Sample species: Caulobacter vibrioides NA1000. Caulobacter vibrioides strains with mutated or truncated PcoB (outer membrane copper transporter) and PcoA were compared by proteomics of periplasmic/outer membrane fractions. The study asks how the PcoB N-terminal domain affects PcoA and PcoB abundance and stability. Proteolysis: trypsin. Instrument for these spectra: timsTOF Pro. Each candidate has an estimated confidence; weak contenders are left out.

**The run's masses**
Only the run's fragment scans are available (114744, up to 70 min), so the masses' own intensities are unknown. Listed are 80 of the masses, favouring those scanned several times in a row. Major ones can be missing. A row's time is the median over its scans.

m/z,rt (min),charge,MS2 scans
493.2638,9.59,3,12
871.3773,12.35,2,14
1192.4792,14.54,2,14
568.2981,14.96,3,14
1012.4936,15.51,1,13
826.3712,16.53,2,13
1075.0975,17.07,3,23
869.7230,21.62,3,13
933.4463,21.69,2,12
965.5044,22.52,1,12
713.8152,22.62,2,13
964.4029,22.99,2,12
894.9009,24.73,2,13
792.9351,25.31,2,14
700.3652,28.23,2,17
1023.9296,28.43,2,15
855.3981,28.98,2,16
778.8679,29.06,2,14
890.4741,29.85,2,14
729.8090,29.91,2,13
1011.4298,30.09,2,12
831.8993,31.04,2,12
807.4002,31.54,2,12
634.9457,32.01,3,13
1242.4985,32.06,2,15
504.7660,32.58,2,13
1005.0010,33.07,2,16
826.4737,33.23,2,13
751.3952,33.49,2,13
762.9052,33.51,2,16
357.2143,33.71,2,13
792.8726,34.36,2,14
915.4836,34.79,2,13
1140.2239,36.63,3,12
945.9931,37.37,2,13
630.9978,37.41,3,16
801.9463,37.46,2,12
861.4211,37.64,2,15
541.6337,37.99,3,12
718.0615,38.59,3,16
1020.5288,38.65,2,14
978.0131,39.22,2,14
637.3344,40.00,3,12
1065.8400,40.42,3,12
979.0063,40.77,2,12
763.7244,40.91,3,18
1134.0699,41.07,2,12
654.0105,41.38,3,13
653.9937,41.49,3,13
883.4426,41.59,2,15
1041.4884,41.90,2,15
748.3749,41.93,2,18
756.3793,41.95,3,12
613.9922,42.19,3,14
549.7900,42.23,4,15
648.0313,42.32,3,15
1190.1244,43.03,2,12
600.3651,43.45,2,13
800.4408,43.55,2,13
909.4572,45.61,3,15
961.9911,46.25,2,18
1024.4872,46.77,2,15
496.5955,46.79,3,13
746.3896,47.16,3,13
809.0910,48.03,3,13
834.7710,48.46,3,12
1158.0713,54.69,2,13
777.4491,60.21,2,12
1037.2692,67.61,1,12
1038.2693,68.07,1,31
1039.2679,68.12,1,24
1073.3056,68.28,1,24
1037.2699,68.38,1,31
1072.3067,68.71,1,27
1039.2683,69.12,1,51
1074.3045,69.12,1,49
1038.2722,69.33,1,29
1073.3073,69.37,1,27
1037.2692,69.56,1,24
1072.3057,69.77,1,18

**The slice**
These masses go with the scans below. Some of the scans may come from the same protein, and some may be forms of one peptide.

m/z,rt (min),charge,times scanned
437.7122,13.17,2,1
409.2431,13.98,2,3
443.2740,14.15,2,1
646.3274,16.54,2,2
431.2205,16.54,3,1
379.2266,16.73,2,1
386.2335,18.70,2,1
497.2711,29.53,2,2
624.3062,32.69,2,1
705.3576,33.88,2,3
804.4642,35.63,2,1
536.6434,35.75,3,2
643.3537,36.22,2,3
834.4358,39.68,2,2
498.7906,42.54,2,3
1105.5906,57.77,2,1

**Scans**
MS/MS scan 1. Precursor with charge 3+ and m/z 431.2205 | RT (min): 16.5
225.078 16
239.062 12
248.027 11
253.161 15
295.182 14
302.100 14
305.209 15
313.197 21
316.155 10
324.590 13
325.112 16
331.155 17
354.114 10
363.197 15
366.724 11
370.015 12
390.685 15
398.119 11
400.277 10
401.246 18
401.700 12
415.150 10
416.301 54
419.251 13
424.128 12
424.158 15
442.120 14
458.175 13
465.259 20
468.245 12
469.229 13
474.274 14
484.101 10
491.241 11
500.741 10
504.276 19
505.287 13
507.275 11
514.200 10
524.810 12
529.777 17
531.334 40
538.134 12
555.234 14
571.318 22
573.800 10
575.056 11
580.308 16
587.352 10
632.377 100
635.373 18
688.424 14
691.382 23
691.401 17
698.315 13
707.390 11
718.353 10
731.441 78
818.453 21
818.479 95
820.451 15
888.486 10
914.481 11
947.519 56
Labelled peaks: {"416.301": "y3 +LRK", "531.334": "y4 +D", "632.377": "y5 +T", "731.441": "y6 +V", "818.479": "y7 +S", "947.519": "y8 +E", "465.259": "y8-H2O^2", "316.155": "internal-ESV"}
Candidate: GADTESVTDLRK (0.99)
From: Carboxypeptidase S1 (CCNA_03531, A0A0H3CDB9)

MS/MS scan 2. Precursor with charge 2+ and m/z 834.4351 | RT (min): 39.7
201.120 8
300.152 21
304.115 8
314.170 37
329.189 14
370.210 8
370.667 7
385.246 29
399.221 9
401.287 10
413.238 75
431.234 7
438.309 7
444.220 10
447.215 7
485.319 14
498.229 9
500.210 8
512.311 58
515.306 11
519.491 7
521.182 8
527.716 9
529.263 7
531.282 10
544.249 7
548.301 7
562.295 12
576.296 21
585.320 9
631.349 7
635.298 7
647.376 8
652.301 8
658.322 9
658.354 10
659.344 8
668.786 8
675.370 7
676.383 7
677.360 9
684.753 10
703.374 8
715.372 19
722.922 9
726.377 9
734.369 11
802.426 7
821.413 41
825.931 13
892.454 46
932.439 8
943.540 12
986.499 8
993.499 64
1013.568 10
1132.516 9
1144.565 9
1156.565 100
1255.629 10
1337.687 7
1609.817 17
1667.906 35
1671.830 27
Labelled peaks: {"329.189": "y3 +GPR", "444.220": "y4 +D", "658.354": "y6 +TL", "821.413": "y7 +Y", "892.454": "y8 +A", "993.499": "y9 +T", "1156.565": "y10 +Y", "1255.629": "y11 +V", "314.170": "b3 +IAE", "413.238": "b4 +V", "512.311": "b5 +V", "675.370": "b6 +Y", "1337.687": "y12-NH3", "385.246": "a4", "647.376": "a6", "825.931": "p-NH3^2", "399.221": "internal-AEVV"}
Candidate: IAEVVYTAYTLDGPR (0.99)
From: Carboxypeptidase S1 (CCNA_03531, A0A0H3CDB9)

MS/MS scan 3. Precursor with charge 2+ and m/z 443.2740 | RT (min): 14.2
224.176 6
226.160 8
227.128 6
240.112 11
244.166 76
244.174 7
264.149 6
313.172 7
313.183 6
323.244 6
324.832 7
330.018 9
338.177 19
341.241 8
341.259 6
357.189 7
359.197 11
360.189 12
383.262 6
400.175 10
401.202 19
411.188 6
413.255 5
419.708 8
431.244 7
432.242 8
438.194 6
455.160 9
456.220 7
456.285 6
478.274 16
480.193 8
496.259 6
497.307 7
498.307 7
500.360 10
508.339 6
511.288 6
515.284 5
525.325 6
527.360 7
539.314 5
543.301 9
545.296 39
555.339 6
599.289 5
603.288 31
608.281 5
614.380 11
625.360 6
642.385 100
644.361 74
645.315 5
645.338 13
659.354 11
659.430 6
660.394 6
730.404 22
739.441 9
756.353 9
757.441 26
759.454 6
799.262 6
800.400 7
Labelled peaks: {"244.166": "y2 +PK", "359.197": "y3 +D", "545.296": "y5 +SV", "644.361": "y6 +V", "757.441": "y7 +I", "341.259": "b3 +KIV", "527.360": "b5 +SV", "642.385": "b6 +D", "739.441": "b7 +P", "264.149": "y5-H2O^2", "224.176": "b2-H2O", "323.244": "b3-H2O", "625.360": "b6-NH3", "313.183": "b6-NH3^2", "401.202": "internal-VSVD"}
Candidate: KIVSVDPK (0.99)
From: Carboxypeptidase S1 (CCNA_03531, A0A0H3CDB9)

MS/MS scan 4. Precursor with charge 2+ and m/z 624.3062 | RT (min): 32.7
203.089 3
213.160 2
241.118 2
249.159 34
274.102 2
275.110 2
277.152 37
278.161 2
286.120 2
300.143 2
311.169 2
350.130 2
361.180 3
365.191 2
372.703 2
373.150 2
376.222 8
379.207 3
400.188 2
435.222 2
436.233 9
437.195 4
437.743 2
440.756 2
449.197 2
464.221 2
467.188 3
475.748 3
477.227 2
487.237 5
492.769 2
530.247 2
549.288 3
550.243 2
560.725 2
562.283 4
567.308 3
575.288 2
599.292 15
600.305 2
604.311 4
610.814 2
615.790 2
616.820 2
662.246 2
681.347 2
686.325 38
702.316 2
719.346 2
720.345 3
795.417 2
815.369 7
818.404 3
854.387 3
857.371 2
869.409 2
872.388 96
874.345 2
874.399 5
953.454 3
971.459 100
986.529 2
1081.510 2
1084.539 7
Labelled peaks: {"379.207": "y3 +GFR", "436.233": "y4 +G", "599.292": "y5 +Y", "686.325": "y6 +S", "815.369": "y7 +E", "872.388": "y8 +G", "971.459": "y9 +V", "1084.539": "y10 +L", "277.152": "b2 +YL", "376.222": "b3 +V", "562.283": "b5 +GE", "869.409": "b8 +SYG", "854.387": "y8-H2O", "953.454": "y9-H2O", "477.227": "y9-H2O^2", "249.159": "a2", "615.790": "p-NH3^2", "213.160": "internal-LV", "274.102": "internal-GES"}
Candidate: YLVGESYGGFR (0.99)
From: Carboxypeptidase S1 (CCNA_03531, A0A0H3CDB9)

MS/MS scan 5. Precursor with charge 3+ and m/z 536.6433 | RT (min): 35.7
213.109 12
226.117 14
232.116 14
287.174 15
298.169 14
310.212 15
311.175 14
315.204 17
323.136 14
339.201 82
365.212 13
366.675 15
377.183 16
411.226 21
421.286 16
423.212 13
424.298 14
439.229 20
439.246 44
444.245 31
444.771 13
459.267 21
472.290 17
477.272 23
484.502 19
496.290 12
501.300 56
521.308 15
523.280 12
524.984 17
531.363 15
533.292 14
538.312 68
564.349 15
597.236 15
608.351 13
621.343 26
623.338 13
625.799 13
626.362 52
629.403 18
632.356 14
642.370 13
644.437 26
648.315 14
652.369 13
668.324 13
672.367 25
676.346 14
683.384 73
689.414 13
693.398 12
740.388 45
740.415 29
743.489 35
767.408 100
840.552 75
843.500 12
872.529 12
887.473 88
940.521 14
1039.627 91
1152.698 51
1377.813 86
Labelled peaks: {"501.300": "y5", "629.403": "y6 +K", "315.204": "y6^2", "1039.627": "y10", "1152.698": "y11 +I", "1377.813": "y13 +PQ", "689.414": "y13^2", "213.109": "b2-H2O"}
Candidate: VMPQIPAELKPAVSK (0.90)
From: Conserved membrane spanning protein (CCNA_02067, A0A0H3C841)

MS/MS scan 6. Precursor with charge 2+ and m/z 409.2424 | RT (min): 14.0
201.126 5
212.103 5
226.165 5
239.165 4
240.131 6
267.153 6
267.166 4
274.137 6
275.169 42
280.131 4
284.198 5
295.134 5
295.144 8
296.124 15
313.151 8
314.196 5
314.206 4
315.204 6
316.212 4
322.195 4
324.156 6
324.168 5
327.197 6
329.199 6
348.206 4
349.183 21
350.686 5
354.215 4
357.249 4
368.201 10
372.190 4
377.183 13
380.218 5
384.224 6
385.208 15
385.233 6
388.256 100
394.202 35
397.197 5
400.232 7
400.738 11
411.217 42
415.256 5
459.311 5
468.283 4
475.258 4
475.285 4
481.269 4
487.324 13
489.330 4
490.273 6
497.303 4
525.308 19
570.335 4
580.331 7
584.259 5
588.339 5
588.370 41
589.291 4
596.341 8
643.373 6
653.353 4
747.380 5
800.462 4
Labelled peaks: {"275.169": "y3 +AGK", "388.256": "y4 +L", "487.324": "y5 +V", "588.370": "y6 +T", "212.103": "b2-H2O", "313.151": "b3-H2O", "525.308": "b5-H2O", "596.341": "b6-H2O", "653.353": "b7-H2O", "400.232": "p-H2O^2", "284.198": "internal-VLA", "314.206": "internal-TVL", "415.256": "internal-TTVL"}
Candidate: QTTVLAGK (0.98)
From: Carboxypeptidase S1 (CCNA_03531, A0A0H3CDB9)

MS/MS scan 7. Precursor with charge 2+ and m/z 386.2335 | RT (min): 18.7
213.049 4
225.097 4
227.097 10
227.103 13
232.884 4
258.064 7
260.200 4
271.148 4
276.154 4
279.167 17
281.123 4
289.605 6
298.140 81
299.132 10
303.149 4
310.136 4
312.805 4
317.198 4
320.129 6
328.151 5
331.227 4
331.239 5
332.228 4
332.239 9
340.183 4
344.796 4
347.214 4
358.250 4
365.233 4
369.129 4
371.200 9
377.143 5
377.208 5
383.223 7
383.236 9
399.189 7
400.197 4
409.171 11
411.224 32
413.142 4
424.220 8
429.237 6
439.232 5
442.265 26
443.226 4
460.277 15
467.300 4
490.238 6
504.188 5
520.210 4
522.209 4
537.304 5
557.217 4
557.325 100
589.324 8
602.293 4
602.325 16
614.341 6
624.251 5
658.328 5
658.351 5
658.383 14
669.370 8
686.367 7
Labelled peaks: {"260.200": "y2 +IK", "331.239": "y3 +A", "460.277": "y4 +E", "557.325": "y5 +P", "279.167": "y5^2", "658.383": "y6 +T", "442.265": "y4-H2O", "298.140": "internal-PEA", "328.151": "internal-TPE", "399.189": "internal-TPEA", "411.224": "internal-PEAI"}
Candidate: LTPEAIK (0.95)
From: Carboxypeptidase S1 (CCNA_03531, A0A0H3CDB9)

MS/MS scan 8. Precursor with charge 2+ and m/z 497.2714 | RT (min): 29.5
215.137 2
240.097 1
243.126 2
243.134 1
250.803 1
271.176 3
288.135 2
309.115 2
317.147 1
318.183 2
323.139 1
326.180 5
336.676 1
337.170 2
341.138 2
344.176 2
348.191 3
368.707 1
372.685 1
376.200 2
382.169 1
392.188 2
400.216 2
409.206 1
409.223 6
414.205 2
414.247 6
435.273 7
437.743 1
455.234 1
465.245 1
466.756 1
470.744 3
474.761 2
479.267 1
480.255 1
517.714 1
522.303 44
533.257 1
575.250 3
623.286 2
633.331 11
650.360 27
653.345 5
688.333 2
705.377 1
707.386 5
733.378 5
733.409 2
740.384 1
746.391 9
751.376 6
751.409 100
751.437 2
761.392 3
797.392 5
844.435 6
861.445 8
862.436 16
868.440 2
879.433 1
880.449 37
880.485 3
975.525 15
Labelled peaks: {"435.273": "y3 +FLR", "522.303": "y4 +S", "650.360": "y5 +Q", "751.409": "y6 +T", "880.449": "y7 +E", "243.134": "b2 +LE", "344.176": "b3 +T", "271.176": "y2-NH3", "633.331": "y5-NH3", "733.409": "y6-H2O", "862.436": "y7-H2O", "688.333": "b6-H2O", "215.137": "a2", "317.147": "internal-TQS", "348.191": "internal-SFL"}
Candidate: LETQSFLR (0.99)
From: Carboxypeptidase S1 (CCNA_03531, A0A0H3CDB9)

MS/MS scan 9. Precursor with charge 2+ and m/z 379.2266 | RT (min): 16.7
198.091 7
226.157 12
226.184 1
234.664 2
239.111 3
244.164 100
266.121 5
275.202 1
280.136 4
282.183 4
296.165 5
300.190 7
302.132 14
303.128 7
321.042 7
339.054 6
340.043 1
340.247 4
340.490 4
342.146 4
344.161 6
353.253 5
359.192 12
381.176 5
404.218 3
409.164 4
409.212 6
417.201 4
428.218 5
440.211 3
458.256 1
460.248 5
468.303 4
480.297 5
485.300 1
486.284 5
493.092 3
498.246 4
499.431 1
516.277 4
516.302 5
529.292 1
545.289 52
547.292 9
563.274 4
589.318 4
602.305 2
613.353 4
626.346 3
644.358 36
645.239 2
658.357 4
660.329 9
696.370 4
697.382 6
Compared with scan 3, this peptide measures about 128.09 Da lighter. The peaks in common include that scan's y2, y3, y5 and y6.
Labelled peaks: {"244.164": "y2 +PK", "359.192": "y3 +D", "458.256": "y4 +V", "545.289": "y5 +S", "644.358": "y6 +V", "300.190": "b3 +IVS", "626.346": "y6-H2O", "282.183": "b3-H2O", "302.132": "internal-SVD"}
Candidate: IVSVDPK (0.99)
From: Carboxypeptidase S1 (CCNA_03531, A0A0H3CDB9)

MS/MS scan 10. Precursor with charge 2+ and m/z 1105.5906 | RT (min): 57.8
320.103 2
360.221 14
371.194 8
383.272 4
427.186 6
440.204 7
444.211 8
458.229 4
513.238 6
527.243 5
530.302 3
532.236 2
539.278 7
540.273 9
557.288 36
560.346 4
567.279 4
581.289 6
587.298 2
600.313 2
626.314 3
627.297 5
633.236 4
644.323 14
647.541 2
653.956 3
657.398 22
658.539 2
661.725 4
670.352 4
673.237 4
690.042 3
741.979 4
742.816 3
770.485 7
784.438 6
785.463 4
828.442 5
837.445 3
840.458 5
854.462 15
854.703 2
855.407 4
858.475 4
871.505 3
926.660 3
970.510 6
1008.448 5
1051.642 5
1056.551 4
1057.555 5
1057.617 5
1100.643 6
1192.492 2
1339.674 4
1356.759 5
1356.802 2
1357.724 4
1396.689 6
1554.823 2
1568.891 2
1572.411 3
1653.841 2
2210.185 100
Labelled peaks: {"360.221": "y4", "560.346": "y6 +SI", "657.398": "y7 +P", "770.485": "y8 +L", "1057.617": "y10 +WT", "1356.759": "y13 +PAM", "444.211": "b4", "557.288": "b5 +I", "644.323": "b6 +S", "854.462": "b8 +PL", "1339.674": "b12", "670.352": "y13-NH3^2", "427.186": "b4-NH3", "539.278": "b5-H2O", "540.273": "b5-NH3", "626.314": "b6-H2O", "627.297": "b6-NH3", "837.445": "b8-NH3", "371.194": "internal-QEI", "458.229": "internal-SQEI"}
Candidate: VSQEISPLPAMWTLPSIAAAK (0.99)
From: Carboxypeptidase S1 (CCNA_03531, A0A0H3CDB9)

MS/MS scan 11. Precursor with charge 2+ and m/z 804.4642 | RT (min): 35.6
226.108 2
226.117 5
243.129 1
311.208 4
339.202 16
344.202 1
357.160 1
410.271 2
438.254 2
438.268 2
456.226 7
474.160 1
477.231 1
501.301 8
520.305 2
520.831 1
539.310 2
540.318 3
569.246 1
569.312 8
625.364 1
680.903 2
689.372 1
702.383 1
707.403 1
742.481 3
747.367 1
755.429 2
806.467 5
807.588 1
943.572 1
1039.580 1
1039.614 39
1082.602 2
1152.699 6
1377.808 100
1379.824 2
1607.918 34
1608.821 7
The same neutral mass as scan 5, at another charge and at about the same time. The peaks in common include that scan's y5, y10, y11 and y13.
Labelled peaks: {"501.301": "y5", "742.481": "y7 +LK", "1039.614": "y10 +PAE", "520.305": "y10^2", "1152.699": "y11 +I", "1377.808": "y13 +PQ", "456.226": "b4", "569.312": "b5 +I", "1607.918": "p", "226.117": "internal-PQ", "339.202": "internal-PQI", "357.160": "internal-MPQ"}
Candidate: VMPQIPAELKPAVSK (0.90)
From: Conserved membrane spanning protein (CCNA_02067, A0A0H3C841)

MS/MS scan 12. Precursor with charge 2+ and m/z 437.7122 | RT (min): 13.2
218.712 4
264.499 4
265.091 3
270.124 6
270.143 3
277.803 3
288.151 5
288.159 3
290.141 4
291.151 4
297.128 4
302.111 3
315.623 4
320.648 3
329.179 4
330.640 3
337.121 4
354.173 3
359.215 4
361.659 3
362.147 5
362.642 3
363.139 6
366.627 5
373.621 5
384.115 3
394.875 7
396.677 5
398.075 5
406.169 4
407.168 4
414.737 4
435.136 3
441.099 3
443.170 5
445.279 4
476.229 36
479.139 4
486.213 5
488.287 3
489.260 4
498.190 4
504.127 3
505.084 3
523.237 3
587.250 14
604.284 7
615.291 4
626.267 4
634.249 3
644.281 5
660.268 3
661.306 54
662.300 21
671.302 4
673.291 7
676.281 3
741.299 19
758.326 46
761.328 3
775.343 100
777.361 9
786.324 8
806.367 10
Labelled peaks: {"290.141": "y2 +DR", "476.229": "y3 +W", "604.284": "y4 +Q", "661.306": "y5 +G", "775.343": "y6 +N", "587.250": "y4-NH3", "644.281": "y5-NH3", "758.326": "y6-NH3", "302.111": "internal-WD", "486.213": "internal-NGQW"}
Candidate: VNGQWDR (0.99)
From: Carboxypeptidase S1 (CCNA_03531, A0A0H3CDB9)

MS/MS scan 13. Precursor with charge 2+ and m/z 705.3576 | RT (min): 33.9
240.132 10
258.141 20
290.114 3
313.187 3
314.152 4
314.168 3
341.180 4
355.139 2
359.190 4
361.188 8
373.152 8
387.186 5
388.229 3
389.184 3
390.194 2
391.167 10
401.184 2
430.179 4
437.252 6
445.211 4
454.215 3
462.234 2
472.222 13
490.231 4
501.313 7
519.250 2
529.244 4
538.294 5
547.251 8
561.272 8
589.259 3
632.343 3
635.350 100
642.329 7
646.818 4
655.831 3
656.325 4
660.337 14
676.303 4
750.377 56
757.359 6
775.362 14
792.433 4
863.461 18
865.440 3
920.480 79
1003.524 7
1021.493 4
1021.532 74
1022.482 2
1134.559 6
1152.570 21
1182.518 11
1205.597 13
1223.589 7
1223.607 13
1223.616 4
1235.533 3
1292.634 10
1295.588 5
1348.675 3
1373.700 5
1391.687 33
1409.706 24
Labelled peaks: {"437.252": "y3 +YVR", "538.294": "y4 +T", "635.350": "y5 +P", "750.377": "y6 +D", "863.461": "y7 +L", "920.480": "y8 +G", "1021.532": "y9 +T", "1152.570": "y10 +M", "1223.607": "y11 +A", "258.141": "b3 +VSA", "389.184": "b4 +M", "490.231": "b5 +T", "547.251": "b6 +G", "660.337": "b7 +L", "775.362": "b8 +D", "1003.524": "y9-H2O", "1134.559": "y10-H2O", "1205.597": "y11-H2O", "1292.634": "y12-H2O", "646.818": "y12-H2O^2", "240.132": "b3-H2O", "472.222": "b5-H2O", "529.244": "b6-H2O", "642.329": "b7-H2O", "757.359": "b8-H2O", "361.188": "a4", "462.234": "a5", "632.343": "a7", "1409.706": "p", "290.114": "internal-SAM", "387.186": "internal-TGLD"}
Candidate: VSAMTGLDPTYVR (0.99)
From: Carboxypeptidase S1 (CCNA_03531, A0A0H3CDB9)
Apparently also in the isolation window: LLDC[Carbamidomethyl]DYQLGVGR [z=2] - y4 388.229, y5 501.313, y7 792.433, y10 1182.518

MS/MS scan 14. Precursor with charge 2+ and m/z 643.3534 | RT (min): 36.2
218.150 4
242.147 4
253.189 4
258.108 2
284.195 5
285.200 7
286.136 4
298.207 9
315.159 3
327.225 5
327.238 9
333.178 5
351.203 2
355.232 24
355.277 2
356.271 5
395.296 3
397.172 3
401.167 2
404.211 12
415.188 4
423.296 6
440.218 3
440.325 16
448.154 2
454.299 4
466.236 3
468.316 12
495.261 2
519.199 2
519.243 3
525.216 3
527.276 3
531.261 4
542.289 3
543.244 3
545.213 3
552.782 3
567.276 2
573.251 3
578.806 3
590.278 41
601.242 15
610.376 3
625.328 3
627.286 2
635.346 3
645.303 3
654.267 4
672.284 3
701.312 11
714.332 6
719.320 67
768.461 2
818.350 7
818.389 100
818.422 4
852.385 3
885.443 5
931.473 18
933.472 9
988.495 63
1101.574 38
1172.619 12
Labelled peaks: {"218.150": "y2 +AK", "333.178": "y3 +D", "404.211": "y4 +A", "519.243": "y5 +D", "590.278": "y6 +A", "719.320": "y7 +E", "818.389": "y8 +V", "931.473": "y9 +I", "466.236": "y9^2", "988.495": "y10 +G", "1101.574": "y11 +L", "1172.619": "y12 +A", "298.207": "b3 +IAL", "355.232": "b4 +G", "468.316": "b5 +I", "573.251": "y6-NH3", "701.312": "y7-H2O", "542.289": "y11-H2O^2", "327.238": "a4", "440.325": "a5", "258.108": "internal-ADA", "284.195": "internal-LGI"}
Candidate: IALGIVEADADAK (0.99)
From: Conserved membrane spanning protein (CCNA_02067, A0A0H3C841)

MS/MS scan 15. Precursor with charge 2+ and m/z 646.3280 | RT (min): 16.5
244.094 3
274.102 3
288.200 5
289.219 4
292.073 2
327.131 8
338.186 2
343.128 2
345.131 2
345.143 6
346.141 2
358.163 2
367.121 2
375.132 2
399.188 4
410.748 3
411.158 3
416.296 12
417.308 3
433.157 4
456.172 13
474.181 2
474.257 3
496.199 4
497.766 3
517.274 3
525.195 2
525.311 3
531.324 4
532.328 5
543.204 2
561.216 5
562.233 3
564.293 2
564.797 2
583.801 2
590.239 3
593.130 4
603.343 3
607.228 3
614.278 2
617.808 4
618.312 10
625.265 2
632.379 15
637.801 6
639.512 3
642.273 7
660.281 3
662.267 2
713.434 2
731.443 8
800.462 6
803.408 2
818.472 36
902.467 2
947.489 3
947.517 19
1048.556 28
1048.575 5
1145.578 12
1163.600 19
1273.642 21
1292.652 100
The same neutral mass as scan 1, at another charge and at about the same time. Recurring here: scan 1's y3, y4, y5, y6, y7 and y8.
Labelled peaks: {"416.296": "y3 +LRK", "531.324": "y4 +D", "632.379": "y5 +T", "731.443": "y6 +V", "818.472": "y7 +S", "947.517": "y8 +E", "474.257": "y8^2", "1048.556": "y9 +T", "1163.600": "y10 +D", "617.808": "y11^2 +A", "244.094": "b3 +GAD", "345.143": "b4 +T", "474.181": "b5 +E", "561.216": "b6 +S", "660.281": "b7 +V", "713.434": "y6-H2O", "800.462": "y7-H2O", "1145.578": "y10-H2O", "327.131": "b4-H2O", "456.172": "b5-H2O", "543.204": "b6-H2O", "642.273": "b7-H2O", "433.157": "internal-DTES"}
Candidate: GADTESVTDLRK (0.99)
From: Carboxypeptidase S1 (CCNA_03531, A0A0H3CDB9)

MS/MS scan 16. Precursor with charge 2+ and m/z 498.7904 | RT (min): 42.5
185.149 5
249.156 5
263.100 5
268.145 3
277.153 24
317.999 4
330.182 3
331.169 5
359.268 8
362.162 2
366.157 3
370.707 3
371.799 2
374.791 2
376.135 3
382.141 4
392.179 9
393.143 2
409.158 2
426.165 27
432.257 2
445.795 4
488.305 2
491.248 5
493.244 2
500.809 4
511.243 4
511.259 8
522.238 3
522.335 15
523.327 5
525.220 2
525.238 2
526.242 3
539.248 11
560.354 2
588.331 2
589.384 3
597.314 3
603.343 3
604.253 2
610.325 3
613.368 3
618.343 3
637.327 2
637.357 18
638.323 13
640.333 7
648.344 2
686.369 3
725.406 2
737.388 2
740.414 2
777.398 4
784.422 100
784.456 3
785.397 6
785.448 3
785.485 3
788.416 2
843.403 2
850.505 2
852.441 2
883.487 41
Labelled peaks: {"359.268": "y3 +LVK", "522.335": "y4 +Y", "637.357": "y5 +D", "784.422": "y6 +F", "883.487": "y7 +V", "638.323": "b5", "610.325": "a5", "426.165": "internal-FDY", "491.248": "internal-DYLV", "525.238": "internal-VFDY", "539.248": "internal-FDYL"}
Candidate: IVFDYLVK (0.99)
From: Carboxypeptidase S1 (CCNA_03531, A0A0H3CDB9)

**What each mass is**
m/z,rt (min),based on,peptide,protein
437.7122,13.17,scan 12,VNGQWDR,Carboxypeptidase S1 (A0A0H3CDB9)
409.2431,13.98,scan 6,QTTVLAGK,Carboxypeptidase S1 (A0A0H3CDB9)
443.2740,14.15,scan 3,KIVSVDPK,Carboxypeptidase S1 (A0A0H3CDB9)
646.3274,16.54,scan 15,GADTESVTDLRK,Carboxypeptidase S1 (A0A0H3CDB9)
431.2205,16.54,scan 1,GADTESVTDLRK,Carboxypeptidase S1 (A0A0H3CDB9)
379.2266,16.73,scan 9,IVSVDPK,Carboxypeptidase S1 (A0A0H3CDB9)
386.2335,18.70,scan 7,LTPEAIK,Carboxypeptidase S1 (A0A0H3CDB9)
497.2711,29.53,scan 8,LETQSFLR,Carboxypeptidase S1 (A0A0H3CDB9)
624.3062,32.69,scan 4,YLVGESYGGFR,Carboxypeptidase S1 (A0A0H3CDB9)
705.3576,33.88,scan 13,VSAMTGLDPTYVR,Carboxypeptidase S1 (A0A0H3CDB9)
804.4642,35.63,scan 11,VMPQIPAELKPAVSK,Conserved membrane spanning protein (A0A0H3C841)
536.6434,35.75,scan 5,VMPQIPAELKPAVSK,Conserved membrane spanning protein (A0A0H3C841)
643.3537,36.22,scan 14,IALGIVEADADAK,Conserved membrane spanning protein (A0A0H3C841)
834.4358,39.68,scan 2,IAEVVYTAYTLDGPR,Carboxypeptidase S1 (A0A0H3CDB9)
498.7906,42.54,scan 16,IVFDYLVK,Carboxypeptidase S1 (A0A0H3CDB9)
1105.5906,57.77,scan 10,VSQEISPLPAMWTLPSIAAAK,Carboxypeptidase S1 (A0A0H3CDB9)

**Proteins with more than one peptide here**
- Scans 1, 2, 3, 4, 6, 7, 8, 9, 10, 12, 13, 15 and 16: 12 peptides of Carboxypeptidase S1 (CCNA_03531, A0A0H3CDB9). These scans cover residues 58-65, 86-100, 195-202, 211-221, 253-273, 280-286, 316-328, 334-341, 411-417 and 420-438 of its 504 residues.
- Scans 5, 11 and 14: 2 peptides of Conserved membrane spanning protein (CCNA_02067, A0A0H3C841). These scans cover residues 67-81 and 159-171 of its 204 residues.